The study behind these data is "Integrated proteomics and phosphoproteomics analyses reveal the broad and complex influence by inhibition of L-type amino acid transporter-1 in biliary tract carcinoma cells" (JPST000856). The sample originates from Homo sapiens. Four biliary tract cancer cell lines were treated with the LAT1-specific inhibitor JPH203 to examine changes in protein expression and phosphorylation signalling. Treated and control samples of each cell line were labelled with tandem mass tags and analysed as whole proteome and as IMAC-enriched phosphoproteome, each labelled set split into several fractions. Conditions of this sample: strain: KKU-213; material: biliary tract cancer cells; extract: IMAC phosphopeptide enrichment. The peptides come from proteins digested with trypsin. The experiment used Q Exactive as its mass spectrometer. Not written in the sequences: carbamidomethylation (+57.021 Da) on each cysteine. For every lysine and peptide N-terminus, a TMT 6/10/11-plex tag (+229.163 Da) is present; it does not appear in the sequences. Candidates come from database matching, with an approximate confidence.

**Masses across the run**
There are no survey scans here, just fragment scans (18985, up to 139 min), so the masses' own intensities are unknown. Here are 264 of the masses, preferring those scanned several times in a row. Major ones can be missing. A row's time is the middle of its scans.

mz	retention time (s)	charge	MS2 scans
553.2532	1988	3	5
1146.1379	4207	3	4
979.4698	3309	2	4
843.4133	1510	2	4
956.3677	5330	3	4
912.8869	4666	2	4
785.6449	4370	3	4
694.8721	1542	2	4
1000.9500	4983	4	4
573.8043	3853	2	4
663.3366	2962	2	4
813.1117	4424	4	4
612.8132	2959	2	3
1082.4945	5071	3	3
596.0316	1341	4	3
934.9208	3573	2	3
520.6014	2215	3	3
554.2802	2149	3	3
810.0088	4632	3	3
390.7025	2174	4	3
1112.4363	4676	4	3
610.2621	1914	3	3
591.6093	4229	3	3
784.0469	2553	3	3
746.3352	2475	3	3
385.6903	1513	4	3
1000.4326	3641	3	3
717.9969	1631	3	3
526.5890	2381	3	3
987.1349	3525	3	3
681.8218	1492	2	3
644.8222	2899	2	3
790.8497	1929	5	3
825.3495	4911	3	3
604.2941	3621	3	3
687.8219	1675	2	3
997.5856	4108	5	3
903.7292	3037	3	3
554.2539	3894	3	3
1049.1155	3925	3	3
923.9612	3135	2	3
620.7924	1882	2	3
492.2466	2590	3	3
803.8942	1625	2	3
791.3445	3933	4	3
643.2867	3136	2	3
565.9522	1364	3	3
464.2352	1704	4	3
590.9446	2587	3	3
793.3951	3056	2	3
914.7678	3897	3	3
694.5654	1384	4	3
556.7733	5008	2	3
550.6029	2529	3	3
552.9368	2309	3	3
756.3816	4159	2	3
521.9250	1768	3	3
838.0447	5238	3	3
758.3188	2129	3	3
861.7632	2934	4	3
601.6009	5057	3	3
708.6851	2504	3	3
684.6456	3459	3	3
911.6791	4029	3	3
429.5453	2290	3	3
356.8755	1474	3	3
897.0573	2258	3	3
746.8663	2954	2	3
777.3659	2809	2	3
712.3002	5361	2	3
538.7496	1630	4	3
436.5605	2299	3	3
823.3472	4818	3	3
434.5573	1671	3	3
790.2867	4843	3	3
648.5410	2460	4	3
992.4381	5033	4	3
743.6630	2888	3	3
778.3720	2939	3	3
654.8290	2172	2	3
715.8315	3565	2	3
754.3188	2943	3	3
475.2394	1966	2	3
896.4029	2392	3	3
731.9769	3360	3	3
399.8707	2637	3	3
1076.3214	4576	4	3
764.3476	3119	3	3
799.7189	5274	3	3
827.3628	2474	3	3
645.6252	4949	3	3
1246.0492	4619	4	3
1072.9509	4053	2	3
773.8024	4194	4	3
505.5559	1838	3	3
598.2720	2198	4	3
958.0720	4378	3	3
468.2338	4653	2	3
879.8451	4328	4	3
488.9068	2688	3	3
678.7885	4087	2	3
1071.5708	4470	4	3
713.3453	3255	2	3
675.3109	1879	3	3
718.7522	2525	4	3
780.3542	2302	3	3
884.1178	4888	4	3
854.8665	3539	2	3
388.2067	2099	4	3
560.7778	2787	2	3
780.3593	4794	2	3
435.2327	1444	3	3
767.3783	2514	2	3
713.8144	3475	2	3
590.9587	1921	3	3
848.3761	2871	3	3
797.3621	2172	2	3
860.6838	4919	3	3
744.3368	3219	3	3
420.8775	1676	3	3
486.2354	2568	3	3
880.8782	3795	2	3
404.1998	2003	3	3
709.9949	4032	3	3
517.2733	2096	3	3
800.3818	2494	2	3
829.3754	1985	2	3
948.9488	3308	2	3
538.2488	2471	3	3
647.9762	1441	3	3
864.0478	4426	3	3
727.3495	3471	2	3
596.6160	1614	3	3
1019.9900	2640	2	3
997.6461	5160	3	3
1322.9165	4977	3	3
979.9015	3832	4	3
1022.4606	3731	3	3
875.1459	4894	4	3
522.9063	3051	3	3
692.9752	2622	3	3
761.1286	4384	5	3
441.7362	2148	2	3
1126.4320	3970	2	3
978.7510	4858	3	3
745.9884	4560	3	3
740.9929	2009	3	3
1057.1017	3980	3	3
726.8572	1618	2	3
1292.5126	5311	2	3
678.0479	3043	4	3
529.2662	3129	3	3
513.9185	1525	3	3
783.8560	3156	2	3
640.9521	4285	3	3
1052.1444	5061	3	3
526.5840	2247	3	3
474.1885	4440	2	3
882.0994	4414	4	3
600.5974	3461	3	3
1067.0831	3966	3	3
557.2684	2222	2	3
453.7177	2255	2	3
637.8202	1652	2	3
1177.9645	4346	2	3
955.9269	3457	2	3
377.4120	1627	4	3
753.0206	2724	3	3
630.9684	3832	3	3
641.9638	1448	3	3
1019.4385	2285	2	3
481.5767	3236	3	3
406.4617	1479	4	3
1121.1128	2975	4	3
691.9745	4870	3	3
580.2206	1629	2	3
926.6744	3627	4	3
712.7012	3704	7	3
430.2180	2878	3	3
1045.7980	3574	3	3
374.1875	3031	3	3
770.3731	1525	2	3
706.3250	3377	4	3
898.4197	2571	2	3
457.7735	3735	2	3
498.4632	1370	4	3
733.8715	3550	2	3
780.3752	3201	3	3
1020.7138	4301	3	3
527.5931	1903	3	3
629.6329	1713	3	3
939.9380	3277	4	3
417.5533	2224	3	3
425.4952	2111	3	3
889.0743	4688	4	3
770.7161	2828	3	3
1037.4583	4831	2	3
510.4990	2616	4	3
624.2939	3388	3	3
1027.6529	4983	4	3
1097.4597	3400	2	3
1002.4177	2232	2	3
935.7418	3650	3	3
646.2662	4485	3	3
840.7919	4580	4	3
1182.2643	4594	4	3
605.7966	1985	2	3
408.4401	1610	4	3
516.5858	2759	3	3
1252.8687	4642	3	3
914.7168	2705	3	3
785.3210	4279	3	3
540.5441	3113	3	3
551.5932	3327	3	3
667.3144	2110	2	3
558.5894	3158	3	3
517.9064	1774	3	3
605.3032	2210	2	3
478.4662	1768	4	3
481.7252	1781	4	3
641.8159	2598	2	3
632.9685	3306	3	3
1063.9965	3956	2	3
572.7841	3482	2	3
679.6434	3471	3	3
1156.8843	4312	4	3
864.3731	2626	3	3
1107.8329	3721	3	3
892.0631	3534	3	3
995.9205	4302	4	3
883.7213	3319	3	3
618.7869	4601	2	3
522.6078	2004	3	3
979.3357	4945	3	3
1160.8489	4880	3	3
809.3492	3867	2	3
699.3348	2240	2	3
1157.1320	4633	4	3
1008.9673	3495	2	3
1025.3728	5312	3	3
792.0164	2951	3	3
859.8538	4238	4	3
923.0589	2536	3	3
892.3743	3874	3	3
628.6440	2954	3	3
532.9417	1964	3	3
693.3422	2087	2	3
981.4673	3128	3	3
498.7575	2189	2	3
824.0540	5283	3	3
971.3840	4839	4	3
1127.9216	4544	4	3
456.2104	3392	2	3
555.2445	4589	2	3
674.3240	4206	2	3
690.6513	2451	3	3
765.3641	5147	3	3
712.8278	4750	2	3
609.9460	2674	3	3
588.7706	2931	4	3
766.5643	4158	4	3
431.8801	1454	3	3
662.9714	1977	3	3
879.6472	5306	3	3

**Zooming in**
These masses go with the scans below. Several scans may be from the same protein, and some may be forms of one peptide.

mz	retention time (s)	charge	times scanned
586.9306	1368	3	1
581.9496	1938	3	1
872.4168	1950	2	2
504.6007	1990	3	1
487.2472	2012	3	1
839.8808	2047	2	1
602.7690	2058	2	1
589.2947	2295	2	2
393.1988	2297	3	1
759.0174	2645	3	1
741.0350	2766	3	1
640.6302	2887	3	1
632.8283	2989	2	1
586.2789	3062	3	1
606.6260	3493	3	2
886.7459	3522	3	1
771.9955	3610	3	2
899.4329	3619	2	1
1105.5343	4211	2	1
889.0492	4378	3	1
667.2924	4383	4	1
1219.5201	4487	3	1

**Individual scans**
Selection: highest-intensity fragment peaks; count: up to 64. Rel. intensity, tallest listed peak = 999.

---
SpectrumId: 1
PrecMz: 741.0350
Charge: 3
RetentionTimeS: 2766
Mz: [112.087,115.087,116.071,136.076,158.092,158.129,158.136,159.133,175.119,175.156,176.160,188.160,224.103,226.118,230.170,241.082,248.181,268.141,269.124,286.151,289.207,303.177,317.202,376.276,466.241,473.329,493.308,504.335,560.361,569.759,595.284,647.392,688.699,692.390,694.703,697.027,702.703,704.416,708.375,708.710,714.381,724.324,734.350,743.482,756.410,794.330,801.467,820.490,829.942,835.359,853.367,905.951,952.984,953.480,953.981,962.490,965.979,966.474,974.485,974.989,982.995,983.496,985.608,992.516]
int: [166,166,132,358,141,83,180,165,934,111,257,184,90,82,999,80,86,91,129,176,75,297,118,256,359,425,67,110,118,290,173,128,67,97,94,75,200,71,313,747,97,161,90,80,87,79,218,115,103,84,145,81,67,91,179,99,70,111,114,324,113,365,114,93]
What each peak is:
y1 +R: 175.119
y2 +Q: 303.177
y3 +Y: 466.241
y4 +E: 595.284
y5 +E: 724.324
y6 +E: 853.367
y8++ +ER: 569.759
b1 +S: 317.202
y1-NH3: 158.092
y2-NH3: 286.151
y6-H2O: 835.359
b3-H3PO4: 743.482
b5-H3PO4: 985.608
b5-H3PO4++: 493.308
a1: 289.207
prec-H3PO4+++: 708.375
imm. R-NH3: 112.087
imm. Y: 136.076
tag ion: 230.170
prec-H3PO4+++ isotope: 708.710
Putative IDs:
1. SKS(+79.97)IEEREEEYQR - 0.90
2. S(+79.97)KSIEEREEEYQR - 0.10
Same sequence; the site is what is uncertain.

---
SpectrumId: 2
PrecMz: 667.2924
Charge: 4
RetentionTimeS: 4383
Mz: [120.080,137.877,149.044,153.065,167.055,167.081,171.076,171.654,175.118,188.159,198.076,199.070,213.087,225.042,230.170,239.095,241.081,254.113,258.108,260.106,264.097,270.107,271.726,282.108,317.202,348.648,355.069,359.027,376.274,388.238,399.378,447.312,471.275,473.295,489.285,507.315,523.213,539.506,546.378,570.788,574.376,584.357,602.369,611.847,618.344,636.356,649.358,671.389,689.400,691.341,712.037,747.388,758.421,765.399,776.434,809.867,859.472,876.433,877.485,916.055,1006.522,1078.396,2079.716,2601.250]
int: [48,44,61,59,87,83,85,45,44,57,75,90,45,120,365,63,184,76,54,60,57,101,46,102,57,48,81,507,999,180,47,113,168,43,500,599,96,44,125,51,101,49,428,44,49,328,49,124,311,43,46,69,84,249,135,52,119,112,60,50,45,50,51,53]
What each peak is:
y1 +K: 376.274
y2 +M: 507.315
y3 +E: 636.356
y4 +E: 765.399
b1 +S: 317.202
b2 +A: 388.238
b3 +T: 489.285
b4 +L: 602.369
b5 +S: 689.400
b6 +S: 776.434
b7 +T: 877.485
b8 +E: 1006.522
y3-H2O: 618.344
y4-H2O: 747.388
y5-NH3: 876.433
b3-H2O: 471.275
b4-H2O: 584.357
b5-H2O: 671.389
b6-H2O: 758.421
b7-H2O: 859.472
a4: 574.376
internal QE: 258.108
internal MQ: 260.106
tag ion: 230.170
Putative IDs:
1. SATLSSTES(+79.97)TAS(+79.97)EMQEEMK isolated at M+1 - 0.40
2. SATLSSTES(+79.97)T(+79.97)ASEMQEEMK isolated at M+1 - 0.30
3. SATLSSTEST(+79.97)AS(+79.97)EMQEEMK isolated at M+1 - 0.30
Same sequence; the site is what is uncertain.

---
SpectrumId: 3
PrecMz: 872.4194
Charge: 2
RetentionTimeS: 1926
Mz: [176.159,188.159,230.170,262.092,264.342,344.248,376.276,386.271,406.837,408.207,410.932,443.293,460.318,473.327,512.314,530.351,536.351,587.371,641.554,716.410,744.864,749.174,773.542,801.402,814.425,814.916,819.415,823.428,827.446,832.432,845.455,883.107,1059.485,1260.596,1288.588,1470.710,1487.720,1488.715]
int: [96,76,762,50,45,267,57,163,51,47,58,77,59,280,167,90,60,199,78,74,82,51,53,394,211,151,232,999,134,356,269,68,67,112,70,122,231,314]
What each peak is:
y1 +K: 376.276
y2 +P: 473.327
y3 +G: 530.351
y4 +G: 587.371
y5 +E: 716.410
y6 +E: 845.455
b1 +R: 386.271
b2 +G: 443.293
y6-H2O: 827.446
y11-H3PO4: 1260.596
b3-H3PO4: 512.314
b6-H3PO4: 801.402
b8-H3PO4: 1059.485
prec-H3PO4++: 823.428
tag ion: 230.170
Putative IDs:
1. RGS(+79.97)SSDEEGGPK - 0.50
2. RGSSS(+79.97)DEEGGPK - 0.30
3. RGSS(+79.97)SDEEGGPK - 0.20
Same sequence; the site is what is uncertain.

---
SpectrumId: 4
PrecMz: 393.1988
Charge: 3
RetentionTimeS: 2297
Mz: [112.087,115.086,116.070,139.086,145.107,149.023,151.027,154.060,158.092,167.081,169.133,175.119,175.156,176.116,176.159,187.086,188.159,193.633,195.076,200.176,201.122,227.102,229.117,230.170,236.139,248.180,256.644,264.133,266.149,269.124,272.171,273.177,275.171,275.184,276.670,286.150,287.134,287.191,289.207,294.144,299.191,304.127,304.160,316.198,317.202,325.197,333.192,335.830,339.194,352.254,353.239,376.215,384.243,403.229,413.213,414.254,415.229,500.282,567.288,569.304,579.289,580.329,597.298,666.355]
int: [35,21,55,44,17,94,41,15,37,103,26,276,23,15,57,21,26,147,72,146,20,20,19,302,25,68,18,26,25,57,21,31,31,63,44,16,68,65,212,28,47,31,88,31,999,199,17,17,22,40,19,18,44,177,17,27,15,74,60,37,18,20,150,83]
What each peak is:
y1 +R: 175.119
y2 +E: 304.160
y3 +V: 403.229
y4 +P: 500.282
b1 +S: 317.202
b2 +P: 414.254
y1-NH3: 158.092
y2-H2O: 286.150
y2-NH3: 287.134
y5-H3PO4: 569.304
y6-H3PO4: 666.355
b4-H3PO4: 580.329
a1: 289.207
internal VE-CO: 201.122
internal VE: 229.117
imm. R-NH3: 112.087
tag ion: 230.170
Putative IDs:
1. SPPS(+79.97)PVER - 0.99

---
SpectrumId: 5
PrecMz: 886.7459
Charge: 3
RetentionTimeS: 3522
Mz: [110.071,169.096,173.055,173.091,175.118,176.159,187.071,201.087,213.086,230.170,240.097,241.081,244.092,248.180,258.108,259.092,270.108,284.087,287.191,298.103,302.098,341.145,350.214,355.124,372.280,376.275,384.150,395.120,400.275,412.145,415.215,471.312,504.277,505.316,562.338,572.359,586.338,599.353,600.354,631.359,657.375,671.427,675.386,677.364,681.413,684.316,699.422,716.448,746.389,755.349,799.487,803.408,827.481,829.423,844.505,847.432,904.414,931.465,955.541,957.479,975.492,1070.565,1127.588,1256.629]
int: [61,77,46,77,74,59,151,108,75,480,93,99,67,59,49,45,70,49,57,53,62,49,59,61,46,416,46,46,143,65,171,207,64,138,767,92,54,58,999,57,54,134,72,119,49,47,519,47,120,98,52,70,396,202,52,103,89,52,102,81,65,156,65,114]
What each peak is:
y1 +K: 376.275
y2 +E: 505.316
y3 +G: 562.338
y4 +D: 677.364
b1 +G: 287.191
b2 +L: 400.275
b3 +A: 471.312
b4 +E: 600.354
b5 +V: 699.422
b6 +Q: 827.481
b7 +Q: 955.541
b8 +D: 1070.565
b9 +G: 1127.588
b10 +E: 1256.629
y5-H3PO4: 746.389
y6-H3PO4: 847.432
y8-H3PO4: 975.492
b5-H2O: 681.413
a2: 372.280
a4: 572.359
a5: 671.427
a6: 799.487
internal DG: 173.055
internal AT: 173.091
internal GE: 187.071
internal AE: 201.087
internal GEA-H2O: 240.097
internal EE-H2O: 241.081
internal QD: 244.092
internal GEA: 258.108
internal EE: 259.092
internal DGE-H2O: 284.087
internal DGE: 302.098
tag ion: 230.170
Putative IDs:
1. GLAEVQQDGEAEEGATS(+79.97)DGEK - 0.90
2. GLAEVQQDGEAEEGAT(+79.97)SDGEK - 0.10
Same sequence; the site is what is uncertain.

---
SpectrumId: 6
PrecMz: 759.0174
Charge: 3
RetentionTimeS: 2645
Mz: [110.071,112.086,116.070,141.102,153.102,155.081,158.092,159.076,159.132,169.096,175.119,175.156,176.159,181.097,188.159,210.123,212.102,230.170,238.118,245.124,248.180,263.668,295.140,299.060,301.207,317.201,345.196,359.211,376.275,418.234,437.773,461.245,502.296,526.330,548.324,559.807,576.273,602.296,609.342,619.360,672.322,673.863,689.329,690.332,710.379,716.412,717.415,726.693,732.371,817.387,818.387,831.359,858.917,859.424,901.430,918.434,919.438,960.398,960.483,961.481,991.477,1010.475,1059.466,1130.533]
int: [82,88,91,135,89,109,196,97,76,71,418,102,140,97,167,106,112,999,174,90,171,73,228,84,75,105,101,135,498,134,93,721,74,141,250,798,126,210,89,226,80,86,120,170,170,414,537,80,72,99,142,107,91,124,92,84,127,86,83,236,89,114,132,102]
What each peak is:
y1 +R: 175.119
y5: 461.245
y6 +D: 576.273
b1 +S: 317.201
b4++ +KAE: 437.773
b5++ +E: 502.296
b6++ +D: 559.807
b7++ +V: 609.342
b8++ +E: 673.863
y1-NH3: 158.092
y2-NH3: 245.124
y9-H3PO4: 831.359
y10-H3PO4: 960.398
y11-H3PO4: 1059.466
b12-H3PO4++: 858.917
imm. R-NH3: 112.086
tag ion: 230.170
b12-H3PO4++ isotope: 859.424
Putative IDs:
1. SKAEEDVES(+79.97)GEDAGASR - 0.90

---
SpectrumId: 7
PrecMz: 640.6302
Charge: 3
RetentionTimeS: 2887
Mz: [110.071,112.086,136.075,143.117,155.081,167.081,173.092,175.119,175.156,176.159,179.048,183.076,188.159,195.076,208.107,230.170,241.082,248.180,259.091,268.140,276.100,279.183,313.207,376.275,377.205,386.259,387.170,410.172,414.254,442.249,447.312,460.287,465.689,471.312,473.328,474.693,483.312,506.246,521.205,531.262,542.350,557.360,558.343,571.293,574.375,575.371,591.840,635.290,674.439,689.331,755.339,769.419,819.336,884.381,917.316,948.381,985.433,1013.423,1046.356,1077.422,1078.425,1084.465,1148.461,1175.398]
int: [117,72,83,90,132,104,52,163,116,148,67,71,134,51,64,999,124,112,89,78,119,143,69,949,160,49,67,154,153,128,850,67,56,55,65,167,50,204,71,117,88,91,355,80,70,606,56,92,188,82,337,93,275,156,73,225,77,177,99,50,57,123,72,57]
What each peak is:
y1 +K: 376.275
y2 +A: 447.312
y3 +Q: 575.371
y4 +V: 674.439
b1 +M(+15.99): 377.205
b2 +E: 506.246
b3 +E: 635.290
b5 +S(+79.97)D: 917.316
b6 +E: 1046.356
b7 +E: 1175.398
y3-H2O: 557.360
y3-NH3: 558.343
b2-CH4SO: 442.249
b3-CH4SO: 571.293
b5-H3PO4: 819.336
b6-H3PO4: 948.381
b7-H3PO4: 1077.422
b8-H3PO4: 1148.461
internal EE-H2O: 241.082
internal EE: 259.091
tag ion: 230.170
b7-H3PO4 isotope: 1078.425
Putative IDs:
1. M(+15.99)EES(+79.97)DEEAVQAK - 0.99

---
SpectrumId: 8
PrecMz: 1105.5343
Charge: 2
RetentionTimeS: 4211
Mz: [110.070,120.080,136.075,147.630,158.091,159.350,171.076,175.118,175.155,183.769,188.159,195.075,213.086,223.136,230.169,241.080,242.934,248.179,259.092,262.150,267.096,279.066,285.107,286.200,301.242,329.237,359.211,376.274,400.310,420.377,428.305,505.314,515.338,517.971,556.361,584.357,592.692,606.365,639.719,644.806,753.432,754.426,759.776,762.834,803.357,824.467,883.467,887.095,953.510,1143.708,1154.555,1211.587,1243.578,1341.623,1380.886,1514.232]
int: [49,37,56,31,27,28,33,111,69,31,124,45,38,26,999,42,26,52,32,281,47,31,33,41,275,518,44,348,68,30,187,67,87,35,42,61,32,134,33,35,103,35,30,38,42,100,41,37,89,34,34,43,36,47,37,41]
What each peak is:
y1 +K: 376.274
y2 +E: 505.314
y3 +T: 606.365
y4 +F: 753.432
y5 +A: 824.467
y6 +E: 953.510
y8 +EE: 1211.587
b1 +V: 329.237
b2 +V: 428.305
b3 +S: 515.338
b4-H3PO4: 584.357
a1: 301.242
a2: 400.310
internal EE-H2O: 241.080
internal EE: 259.092
imm. F: 120.080
tag ion: 230.169
Putative IDs:
1. VVSS(+79.97)TSEEEEAFTEK - 0.60
2. VVSST(+79.97)SEEEEAFTEK - 0.20
3. VVSSTS(+79.97)EEEEAFTEK - 0.15
Same sequence; the site is what is uncertain.

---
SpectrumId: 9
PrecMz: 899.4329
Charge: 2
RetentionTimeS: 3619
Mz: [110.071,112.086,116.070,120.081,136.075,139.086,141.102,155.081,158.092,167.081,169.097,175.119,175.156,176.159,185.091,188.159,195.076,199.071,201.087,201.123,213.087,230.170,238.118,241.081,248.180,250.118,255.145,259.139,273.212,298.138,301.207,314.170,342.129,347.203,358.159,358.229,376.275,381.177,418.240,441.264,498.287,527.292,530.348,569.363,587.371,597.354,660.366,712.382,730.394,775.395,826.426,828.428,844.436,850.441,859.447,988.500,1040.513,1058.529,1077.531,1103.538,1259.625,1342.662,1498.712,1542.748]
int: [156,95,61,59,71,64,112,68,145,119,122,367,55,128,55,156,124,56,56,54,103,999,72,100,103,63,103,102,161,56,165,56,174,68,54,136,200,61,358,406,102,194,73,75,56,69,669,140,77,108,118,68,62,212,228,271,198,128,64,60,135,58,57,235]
What each peak is:
y1 +R: 175.119
y3 +AT: 347.203
y4 +A: 418.240
y6 +LE: 660.366
y7 +D: 775.395
y9 +NV: 988.500
y10 +D: 1103.538
y12 +GV: 1259.625
b1 +A: 301.207
b2 +G: 358.229
y1-NH3: 158.092
y2-NH3: 259.139
y13-H3PO4: 1342.662
b3-H3PO4: 441.264
b4-H3PO4: 498.287
b5-H3PO4: 597.354
b6-H3PO4: 712.382
b7-H3PO4: 826.426
b9-H3PO4: 1040.513
a1: 273.212
prec-H3PO4++: 850.441
internal EA: 201.087
internal LEA: 314.170
internal DLE: 358.159
imm. R-NH3: 112.086
tag ion: 230.170
Putative IDs:
1. AGT(+79.97)GVDNVDLEAATR - 0.99

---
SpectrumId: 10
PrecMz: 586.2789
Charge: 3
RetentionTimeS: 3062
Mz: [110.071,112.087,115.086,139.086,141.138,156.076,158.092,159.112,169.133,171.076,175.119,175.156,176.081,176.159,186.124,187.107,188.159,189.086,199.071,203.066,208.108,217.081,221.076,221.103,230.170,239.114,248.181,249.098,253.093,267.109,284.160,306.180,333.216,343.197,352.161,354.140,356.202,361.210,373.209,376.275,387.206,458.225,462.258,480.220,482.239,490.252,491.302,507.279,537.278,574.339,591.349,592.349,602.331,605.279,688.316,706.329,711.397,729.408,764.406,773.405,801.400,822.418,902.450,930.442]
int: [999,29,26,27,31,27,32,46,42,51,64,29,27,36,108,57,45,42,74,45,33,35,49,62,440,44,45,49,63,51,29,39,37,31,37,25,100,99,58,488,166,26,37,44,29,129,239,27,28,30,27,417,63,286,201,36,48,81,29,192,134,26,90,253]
What each peak is:
y1 +K: 376.275
y2 +D: 491.302
y3 +T: 592.349
y4 +H: 729.408
b1 +M: 361.210
b2 +E: 490.252
b3 +D: 605.279
y3-H2O: 574.339
y4-H2O: 711.397
y4-H2O++: 356.202
b4-H3PO4: 688.316
b5-H3PO4: 801.400
b6-H3PO4: 930.442
a1: 333.216
a2: 462.258
internal TD-CO: 189.086
internal TD-H2O: 199.071
internal TD: 217.081
internal HT-H2O: 221.103
internal HT: 239.114
internal EH-H2O: 249.098
internal EH: 267.109
internal HTD: 354.140
imm. H: 110.071
tag ion: 230.170
Putative IDs:
1. MEDT(+79.97)LEHTDK - 0.99

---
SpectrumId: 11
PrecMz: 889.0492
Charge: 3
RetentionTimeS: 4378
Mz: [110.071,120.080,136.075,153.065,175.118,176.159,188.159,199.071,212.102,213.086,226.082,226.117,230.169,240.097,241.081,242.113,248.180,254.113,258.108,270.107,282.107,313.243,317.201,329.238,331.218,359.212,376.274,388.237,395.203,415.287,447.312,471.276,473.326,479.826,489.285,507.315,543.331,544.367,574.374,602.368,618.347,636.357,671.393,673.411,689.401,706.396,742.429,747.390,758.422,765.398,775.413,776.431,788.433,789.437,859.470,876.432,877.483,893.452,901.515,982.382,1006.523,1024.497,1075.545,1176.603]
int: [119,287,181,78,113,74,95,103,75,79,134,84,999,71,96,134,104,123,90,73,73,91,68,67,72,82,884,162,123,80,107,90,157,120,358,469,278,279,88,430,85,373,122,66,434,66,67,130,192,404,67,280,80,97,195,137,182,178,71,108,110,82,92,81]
What each peak is:
y1 +K: 376.274
y2 +M: 507.315
y3 +E: 636.357
y4 +E: 765.398
y5 +Q: 893.452
y6 +M: 1024.497
b1 +S: 317.201
b2 +A: 388.237
b3 +T: 489.285
b4 +L: 602.368
b5 +S: 689.401
b6 +S: 776.431
b7 +T: 877.483
b8 +E: 1006.523
y3-H2O: 618.347
y4-H2O: 747.390
y5-NH3: 876.432
b3-H2O: 471.276
b5-H2O: 671.393
b6-H2O: 758.422
b7-H2O: 859.470
b9-H3PO4: 1075.545
a4: 574.374
internal QE-H2O: 240.097
internal QE: 258.108
tag ion: 230.169
Putative IDs:
1. SATLSSTES(+79.97)TAS(+79.97)EMQEEMK - 0.60
2. SATLSSTES(+79.97)T(+79.97)ASEMQEEMK - 0.25
3. SATLSSTEST(+79.97)AS(+79.97)EMQEEMK - 0.15
Same sequence; the site is what is uncertain.

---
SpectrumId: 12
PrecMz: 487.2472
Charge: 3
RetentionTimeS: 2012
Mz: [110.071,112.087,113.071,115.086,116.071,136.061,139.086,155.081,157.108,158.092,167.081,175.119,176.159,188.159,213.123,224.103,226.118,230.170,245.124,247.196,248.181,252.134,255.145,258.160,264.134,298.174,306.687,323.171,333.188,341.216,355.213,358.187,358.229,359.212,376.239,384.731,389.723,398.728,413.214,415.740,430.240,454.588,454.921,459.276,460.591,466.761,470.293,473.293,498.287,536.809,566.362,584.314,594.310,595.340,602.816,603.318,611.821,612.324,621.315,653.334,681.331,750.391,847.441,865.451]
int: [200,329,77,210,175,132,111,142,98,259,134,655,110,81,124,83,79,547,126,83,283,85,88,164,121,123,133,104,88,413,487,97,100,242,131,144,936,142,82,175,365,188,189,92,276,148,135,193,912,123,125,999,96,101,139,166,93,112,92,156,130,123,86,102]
What each peak is:
y1 +R: 175.119
y3 +AS: 333.188
y4 +P: 430.240
y6 +PG: 584.314
b1 +E: 359.212
b2++ +R: 258.160
b3++ +P: 306.687
b4++ +P: 355.213
y1-H2O: 157.108
y1-NH3: 158.092
y2-NH3: 245.124
y4-NH3: 413.214
y7-H3PO4: 653.334
y8-H3PO4: 750.391
y9-H3PO4: 847.441
b2-NH3: 498.287
b3-NH3: 595.340
b3-NH3++: 298.174
b5-H3PO4++: 389.723
b7-H3PO4++: 466.761
prec-H3PO4+++: 454.588
internal PG: 155.081
internal GPA: 226.118
internal PGP: 252.134
internal PGPA: 323.171
imm. R-NH3: 112.087
tag ion: 230.170
prec-H3PO4+++ isotope: 454.921
Putative IDs:
1. ERPPS(+79.97)PGPASR - 0.99

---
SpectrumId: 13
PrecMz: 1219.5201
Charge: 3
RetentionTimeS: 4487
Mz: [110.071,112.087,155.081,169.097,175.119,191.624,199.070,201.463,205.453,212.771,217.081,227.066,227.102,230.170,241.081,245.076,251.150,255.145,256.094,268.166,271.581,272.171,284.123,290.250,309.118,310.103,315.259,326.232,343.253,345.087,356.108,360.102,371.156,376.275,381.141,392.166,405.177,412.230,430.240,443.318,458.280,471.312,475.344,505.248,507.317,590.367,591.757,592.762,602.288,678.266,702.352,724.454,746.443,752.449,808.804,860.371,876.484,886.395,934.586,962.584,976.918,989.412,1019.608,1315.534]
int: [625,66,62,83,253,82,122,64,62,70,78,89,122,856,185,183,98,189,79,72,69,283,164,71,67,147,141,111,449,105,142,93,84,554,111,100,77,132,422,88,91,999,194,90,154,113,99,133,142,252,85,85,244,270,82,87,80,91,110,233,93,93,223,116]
What each peak is:
y1 +R: 175.119
y2 +P: 272.171
y4 +GT: 430.240
y6 +GD: 602.288
y8 +EE: 860.371
y9 +E: 989.412
b1 +L: 343.253
b2 +Q: 471.312
b5 +PPS: 752.449
b7 +PL: 962.584
b8 +G: 1019.608
y2-NH3: 255.145
y4-H2O: 412.230
y13-H3PO4: 1315.534
a1: 315.259
a2: 443.318
a5: 724.454
a7: 934.586
internal PLG: 268.166
internal GPE: 284.123
internal DGTP: 371.156
imm. R-NH3: 112.087
tag ion: 230.170
Putative IDs:
1. LQPPSPLGPEGS(+79.97)VEESEAEAS(+79.97)GEEEEGDGTPR isolated at M+1 - 0.45
2. LQPPSPLGPEGSVEES(+79.97)EAEAS(+79.97)GEEEEGDGTPR isolated at M+1 - 0.35
3. LQPPSPLGPEGS(+79.97)VEES(+79.97)EAEASGEEEEGDGTPR isolated at M+1 - 0.10
Same sequence; the site is what is uncertain.

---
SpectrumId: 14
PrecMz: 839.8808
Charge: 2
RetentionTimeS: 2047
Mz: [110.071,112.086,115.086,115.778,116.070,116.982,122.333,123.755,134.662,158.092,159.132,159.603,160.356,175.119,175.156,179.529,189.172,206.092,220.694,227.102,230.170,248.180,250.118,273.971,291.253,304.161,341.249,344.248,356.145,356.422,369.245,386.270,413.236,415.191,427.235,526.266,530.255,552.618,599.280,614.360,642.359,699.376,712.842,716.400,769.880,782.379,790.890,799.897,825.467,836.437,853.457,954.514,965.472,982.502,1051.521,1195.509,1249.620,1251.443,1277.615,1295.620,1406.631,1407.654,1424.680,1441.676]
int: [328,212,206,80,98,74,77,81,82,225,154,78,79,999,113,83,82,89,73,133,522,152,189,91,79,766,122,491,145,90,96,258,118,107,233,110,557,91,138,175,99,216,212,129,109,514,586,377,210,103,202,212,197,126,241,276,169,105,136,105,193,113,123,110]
What each peak is:
y1 +R: 175.119
y2 +E: 304.161
y4 +PE: 530.255
b1 +R: 386.270
b4 +SWG: 716.400
b5 +H: 853.457
b5++: 427.235
b6 +E: 982.502
y1-NH3: 158.092
y3-H2O: 415.191
y5-H3PO4: 599.280
y10-H3PO4: 1195.509
b3-NH3: 642.359
b4-NH3: 699.376
b5-NH3: 836.437
b6-NH3: 965.472
b7-H3PO4: 1051.521
b7-H3PO4++: 526.266
b9-H3PO4: 1277.615
a5: 825.467
a6: 954.514
prec-H3PO4++: 790.890
internal PE: 227.102
internal PEE: 356.145
imm. H: 110.071
imm. R-NH3: 112.086
tag ion: 230.170
Putative IDs:
1. RSWGHES(+79.97)PEER - 0.99

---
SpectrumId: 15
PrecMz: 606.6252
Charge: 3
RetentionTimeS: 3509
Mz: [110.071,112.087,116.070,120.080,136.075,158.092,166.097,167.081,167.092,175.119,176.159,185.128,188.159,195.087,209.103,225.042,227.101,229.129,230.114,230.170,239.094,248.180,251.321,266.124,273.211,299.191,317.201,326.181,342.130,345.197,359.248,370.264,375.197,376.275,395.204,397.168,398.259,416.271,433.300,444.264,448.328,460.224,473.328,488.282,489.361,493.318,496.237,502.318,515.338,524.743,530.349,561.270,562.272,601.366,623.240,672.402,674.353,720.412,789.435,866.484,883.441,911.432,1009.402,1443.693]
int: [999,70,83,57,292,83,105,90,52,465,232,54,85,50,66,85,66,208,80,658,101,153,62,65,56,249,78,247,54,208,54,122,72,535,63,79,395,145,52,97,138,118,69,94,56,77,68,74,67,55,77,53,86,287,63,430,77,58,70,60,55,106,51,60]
What each peak is:
y1 +R: 175.119
y3 +AE: 375.197
y4 +L: 488.282
y5 +L: 601.366
y6 +A: 672.402
y8 +GH: 866.484
b1 +S(+79.97): 397.168
b2 +V: 496.237
b7: 1009.402
y1-NH3: 158.092
b2-H3PO4: 398.259
b7-H3PO4: 911.432
b8-H3PO4++: 524.743
internal GHA: 266.124
internal PED: 342.130
imm. H: 110.071
imm. R-NH3: 112.087
tag ion: 230.170
Putative IDs:
1. S(+79.97)VPEDDGHALLAER - 0.99

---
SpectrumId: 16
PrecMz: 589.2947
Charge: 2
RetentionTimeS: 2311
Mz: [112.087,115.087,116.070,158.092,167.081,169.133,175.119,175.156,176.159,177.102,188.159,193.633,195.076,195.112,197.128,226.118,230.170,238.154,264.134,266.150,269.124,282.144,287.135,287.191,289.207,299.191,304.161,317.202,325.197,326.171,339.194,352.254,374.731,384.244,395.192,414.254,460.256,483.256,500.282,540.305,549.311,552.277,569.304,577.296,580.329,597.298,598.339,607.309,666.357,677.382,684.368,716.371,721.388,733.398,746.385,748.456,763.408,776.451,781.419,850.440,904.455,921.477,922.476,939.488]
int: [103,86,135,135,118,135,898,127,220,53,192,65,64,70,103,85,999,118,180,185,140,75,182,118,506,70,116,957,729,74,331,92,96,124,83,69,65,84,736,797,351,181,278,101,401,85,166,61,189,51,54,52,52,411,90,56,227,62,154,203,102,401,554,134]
The same neutral mass as scan 4, in a different charge state and at about the same time. The peaks in common include that scan's b1, b2, y1, y2 and y4.
What each peak is:
y1 +R: 175.119
y2 +E: 304.161
y4 +PV: 500.282
b1 +S: 317.202
b2 +P: 414.254
y1-NH3: 158.092
y2-NH3: 287.135
y4-NH3: 483.256
y5-H3PO4: 569.304
y6-H3PO4: 666.357
y7-H3PO4: 763.408
b4-H3PO4: 580.329
b5-H3PO4: 677.382
b6-H3PO4: 776.451
a1: 289.207
prec-H3PO4++: 540.305
internal PV-CO: 169.133
internal PP: 195.112
internal PV: 197.128
internal PVE: 326.171
imm. R-NH3: 112.087
tag ion: 230.170
Putative IDs:
1. SPPS(+79.97)PVER - 0.99

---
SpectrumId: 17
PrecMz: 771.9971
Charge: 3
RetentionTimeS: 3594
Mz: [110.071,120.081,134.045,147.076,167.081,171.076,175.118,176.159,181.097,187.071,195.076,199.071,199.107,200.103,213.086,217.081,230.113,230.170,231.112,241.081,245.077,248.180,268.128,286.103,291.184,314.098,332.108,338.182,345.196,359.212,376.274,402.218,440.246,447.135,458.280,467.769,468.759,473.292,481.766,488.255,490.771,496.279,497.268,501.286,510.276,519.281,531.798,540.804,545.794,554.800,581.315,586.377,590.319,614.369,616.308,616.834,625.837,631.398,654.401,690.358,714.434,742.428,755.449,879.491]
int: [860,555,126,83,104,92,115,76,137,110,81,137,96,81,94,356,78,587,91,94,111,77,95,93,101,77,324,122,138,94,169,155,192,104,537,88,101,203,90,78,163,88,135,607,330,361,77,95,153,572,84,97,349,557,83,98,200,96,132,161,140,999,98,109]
What each peak is: none made
Putative IDs: unknown

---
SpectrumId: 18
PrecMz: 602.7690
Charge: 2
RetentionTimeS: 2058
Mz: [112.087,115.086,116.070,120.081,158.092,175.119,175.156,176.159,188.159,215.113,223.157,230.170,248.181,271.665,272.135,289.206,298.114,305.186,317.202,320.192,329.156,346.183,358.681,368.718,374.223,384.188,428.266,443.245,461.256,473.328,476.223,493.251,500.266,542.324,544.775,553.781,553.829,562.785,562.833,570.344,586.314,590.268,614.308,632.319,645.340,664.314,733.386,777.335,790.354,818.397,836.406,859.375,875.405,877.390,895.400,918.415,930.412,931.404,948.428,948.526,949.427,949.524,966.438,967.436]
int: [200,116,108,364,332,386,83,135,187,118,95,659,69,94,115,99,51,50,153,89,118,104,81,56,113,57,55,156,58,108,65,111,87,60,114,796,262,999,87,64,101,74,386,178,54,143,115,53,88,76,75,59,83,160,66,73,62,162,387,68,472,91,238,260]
What each peak is:
y1 +R: 175.119
y4 +GGG: 346.183
y5 +F: 493.251
y7 +GN: 664.314
b1 +S: 317.202
b2 +G: 374.223
y1-NH3: 158.092
y2-NH3: 215.113
y3-NH3: 272.135
y4-NH3: 329.156
y5-NH3: 476.223
y6-NH3: 590.268
y9-H3PO4: 790.354
b3-H3PO4: 443.245
b4-H3PO4: 500.266
b5-H3PO4: 614.308
b7-H3PO4: 818.397
a1: 289.206
prec-H3PO4++: 553.781
imm. R-NH3: 112.087
imm. F: 120.081
tag ion: 230.170
Putative IDs:
1. SGS(+79.97)GNFGGGR - 0.99

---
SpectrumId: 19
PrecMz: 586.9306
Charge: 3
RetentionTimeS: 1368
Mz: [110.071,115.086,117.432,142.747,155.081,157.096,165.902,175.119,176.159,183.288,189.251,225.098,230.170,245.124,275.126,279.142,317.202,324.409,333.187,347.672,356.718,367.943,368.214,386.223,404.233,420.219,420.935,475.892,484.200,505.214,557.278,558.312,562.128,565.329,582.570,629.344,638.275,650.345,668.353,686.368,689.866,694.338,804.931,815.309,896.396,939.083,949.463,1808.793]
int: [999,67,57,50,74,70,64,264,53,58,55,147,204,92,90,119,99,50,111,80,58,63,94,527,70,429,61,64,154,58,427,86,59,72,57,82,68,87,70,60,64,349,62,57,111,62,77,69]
What each peak is:
y1 +R: 175.119
y3 +AS: 333.187
y4 +S: 420.219
y5 +H: 557.278
y5++: 279.142
y6 +H: 694.338
y6++: 347.672
y8 +SD: 896.396
b1 +S: 317.202
b2 +S(+79.97): 484.200
b4 +PG: 638.275
y2-NH3: 245.124
b2-H3PO4: 386.223
b6-H3PO4: 668.353
internal PG: 155.081
internal HS: 225.098
internal HH: 275.126
imm. H: 110.071
tag ion: 230.170
Putative IDs:
1. SS(+79.97)PGAGPSDHHSASR - 0.65
2. SSPGAGPS(+79.97)DHHSASR - 0.30
Same sequence; the site is what is uncertain.

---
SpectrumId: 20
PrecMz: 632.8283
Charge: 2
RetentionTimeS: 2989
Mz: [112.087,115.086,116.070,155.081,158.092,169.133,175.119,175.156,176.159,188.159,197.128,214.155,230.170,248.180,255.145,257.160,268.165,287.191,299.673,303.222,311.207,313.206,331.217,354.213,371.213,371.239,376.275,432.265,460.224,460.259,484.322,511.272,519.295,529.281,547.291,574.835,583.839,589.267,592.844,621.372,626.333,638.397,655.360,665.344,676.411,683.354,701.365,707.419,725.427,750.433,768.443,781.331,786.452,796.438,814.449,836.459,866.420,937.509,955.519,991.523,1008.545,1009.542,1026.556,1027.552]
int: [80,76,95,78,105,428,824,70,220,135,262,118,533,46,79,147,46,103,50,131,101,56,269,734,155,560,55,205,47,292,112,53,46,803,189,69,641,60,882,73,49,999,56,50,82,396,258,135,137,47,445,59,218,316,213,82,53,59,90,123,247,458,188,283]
What each peak is:
y1 +R: 175.119
y3 +PV: 371.239
y4 +I: 484.322
y6 +PG: 638.397
b1 +T: 331.217
b2 +E: 460.259
b5 +S(+79.97)PG: 781.331
y1-NH3: 158.092
y2-NH3: 257.160
y3-NH3: 354.213
y6-NH3: 621.372
y7-H3PO4: 707.419
y8-H3PO4: 836.459
b3-H3PO4: 529.281
b4-H3PO4: 626.333
b5-H3PO4: 683.354
b6-H3PO4: 796.438
a1: 303.222
a2: 432.265
prec-H3PO4++: 583.839
internal PG: 155.081
internal PV-CO: 169.133
internal PV: 197.128
internal PGI: 268.165
imm. R-NH3: 112.087
tag ion: 230.170
Putative IDs:
1. TES(+79.97)PGIPVR - 0.99

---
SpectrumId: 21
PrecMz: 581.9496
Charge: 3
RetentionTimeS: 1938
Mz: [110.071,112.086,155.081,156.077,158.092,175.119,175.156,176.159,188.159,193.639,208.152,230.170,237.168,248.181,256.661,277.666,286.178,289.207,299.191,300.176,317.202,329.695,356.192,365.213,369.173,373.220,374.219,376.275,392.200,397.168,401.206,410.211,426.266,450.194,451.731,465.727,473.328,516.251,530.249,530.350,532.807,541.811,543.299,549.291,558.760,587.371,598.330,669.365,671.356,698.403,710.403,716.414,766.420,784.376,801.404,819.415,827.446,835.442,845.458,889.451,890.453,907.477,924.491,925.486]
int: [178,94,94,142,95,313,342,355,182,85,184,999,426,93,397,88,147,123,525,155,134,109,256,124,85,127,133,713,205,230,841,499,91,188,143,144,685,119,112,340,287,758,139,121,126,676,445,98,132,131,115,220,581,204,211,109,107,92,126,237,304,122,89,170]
What each peak is:
y1 +K: 376.275
y2 +P: 473.328
y2++: 237.168
y3 +G: 530.350
y4 +G: 587.371
y5 +E: 716.414
y6 +E: 845.458
b1++ +R: 193.639
b6++: 450.194
y5-H2O: 698.403
y6-H2O: 827.446
b2-NH3: 426.266
b3-H3PO4++: 256.661
b4-H3PO4++: 300.176
b6-H3PO4: 801.404
b6-H3PO4++: 401.206
b7-H3PO4++: 465.727
b8-H3PO4++: 530.249
b9-H3PO4++: 558.760
prec-H3PO4+++: 549.291
imm. R-NH3: 112.086
tag ion: 230.170
Putative IDs:
1. RGS(+79.97)SSDEEGGPK - 0.90
2. RGSS(+79.97)SDEEGGPK - 0.05
Same sequence; the site is what is uncertain.

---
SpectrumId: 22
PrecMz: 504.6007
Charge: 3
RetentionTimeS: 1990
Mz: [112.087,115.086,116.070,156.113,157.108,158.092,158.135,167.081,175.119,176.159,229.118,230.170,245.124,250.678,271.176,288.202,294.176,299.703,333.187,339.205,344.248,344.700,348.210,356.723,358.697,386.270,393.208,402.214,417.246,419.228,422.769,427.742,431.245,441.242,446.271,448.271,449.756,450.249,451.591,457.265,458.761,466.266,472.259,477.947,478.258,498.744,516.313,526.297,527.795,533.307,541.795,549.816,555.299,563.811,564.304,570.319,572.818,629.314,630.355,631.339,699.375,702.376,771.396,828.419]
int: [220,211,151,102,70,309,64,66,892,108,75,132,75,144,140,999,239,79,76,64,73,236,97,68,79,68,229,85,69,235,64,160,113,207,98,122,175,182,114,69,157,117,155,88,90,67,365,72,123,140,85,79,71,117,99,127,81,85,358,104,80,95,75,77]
What each peak is:
y1 +R: 175.119
y2 +I: 288.202
y3 +E: 417.246
y4 +V: 516.313
y5 +D: 631.339
y6 +A: 702.376
b1 +R: 386.270
b6++: 498.744
y1-H2O: 157.108
y1-NH3: 158.092
y2-NH3: 271.176
y7-H3PO4: 771.396
b4-H3PO4++: 356.723
b6-H3PO4++: 449.756
b8-H3PO4++: 563.811
imm. R-NH3: 112.087
tag ion: 230.170
Putative IDs:
1. RRTS(+79.97)ADVEIR - 0.85
2. RRT(+79.97)SADVEIR - 0.15
Same sequence; the site is what is uncertain.

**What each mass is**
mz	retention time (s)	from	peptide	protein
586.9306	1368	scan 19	SS(+79.97)PGAGPSDHHSASR (site uncertain)	KDM2A
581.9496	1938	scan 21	RGS(+79.97)SSDEEGGPK (site uncertain)	AKAP12
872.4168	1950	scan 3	RGS(+79.97)SSDEEGGPK (site uncertain)	AKAP12
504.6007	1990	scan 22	RRTS(+79.97)ADVEIR (site uncertain)	SRCAP
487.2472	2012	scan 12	ERPPS(+79.97)PGPASR	PLCH2 (or a close relative)
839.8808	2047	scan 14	RSWGHES(+79.97)PEER	GPATCH8
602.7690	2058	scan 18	SGS(+79.97)GNFGGGR	HNRNPA1 (or a close relative)
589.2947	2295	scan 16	SPPS(+79.97)PVER	AKAP12
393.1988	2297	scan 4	SPPS(+79.97)PVER	AKAP12
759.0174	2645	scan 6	SKAEEDVES(+79.97)GEDAGASR	PLCH2 (or a close relative)
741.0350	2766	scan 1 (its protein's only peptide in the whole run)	SKS(+79.97)IEEREEEYQR (site uncertain)	ARPP21 (or a close relative) (rests on one peptide)
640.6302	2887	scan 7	M(+15.99)EES(+79.97)DEEAVQAK	KDM2A
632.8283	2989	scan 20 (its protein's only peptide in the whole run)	TES(+79.97)PGIPVR	ZNF362 (rests on one peptide)
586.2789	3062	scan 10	MEDT(+79.97)LEHTDK	AKAP12
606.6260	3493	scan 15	S(+79.97)VPEDDGHALLAER	AKAP12
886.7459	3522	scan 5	GLAEVQQDGEAEEGATS(+79.97)DGEK (site uncertain)	AKAP12
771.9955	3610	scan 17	not assigned	-
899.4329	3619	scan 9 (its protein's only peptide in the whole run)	AGT(+79.97)GVDNVDLEAATR	PHGDH (rests on one peptide)
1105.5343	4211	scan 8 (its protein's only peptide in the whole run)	VVSS(+79.97)TSEEEEAFTEK (site uncertain)	OXR1 (rests on one peptide)
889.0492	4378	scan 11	SATLSSTES(+79.97)TAS(+79.97)EMQEEMK (site uncertain)	AKAP12
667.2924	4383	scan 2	SATLSSTES(+79.97)TAS(+79.97)EMQEEMK isolated at M+1 (site uncertain)	AKAP12
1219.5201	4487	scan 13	LQPPSPLGPEGS(+79.97)VEESEAEAS(+79.97)GEEEEGDGTPR isolated at M+1 (site uncertain)	SRCAP

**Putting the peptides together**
- Scans 2, 3, 4, 5, 10, 11, 15, 16 and 21: 6 peptides of A-kinase anchor protein 12 (AKAP12, Q02952). These scans cover residues 582-602, 640-658, 694-705, 1239-1248, 1328-1335 and 1674-1687 of its 1782 residues.
- Scans 6 and 12: 2 peptides of Isoform 2 of 1-phosphatidylinositol 4,5-bisphosphate phosphodiesterase eta-2 (PLCH2, O75038-2). These scans cover residues 527-543 and 1011-1021 of its 1129 residues. Each could also come from a close relative.
- Scans 7 and 19: 2 peptides of Lysine-specific demethylase 2A (KDM2A, Q9Y2K7). These scans cover residues 689-700 and 739-753 of its 1162 residues.
- Scans 13 and 22: 2 peptides of Helicase SRCAP (SRCAP, Q6ZRS2). These scans cover residues 2722-2731 and 3157-3188 of its 3230 residues.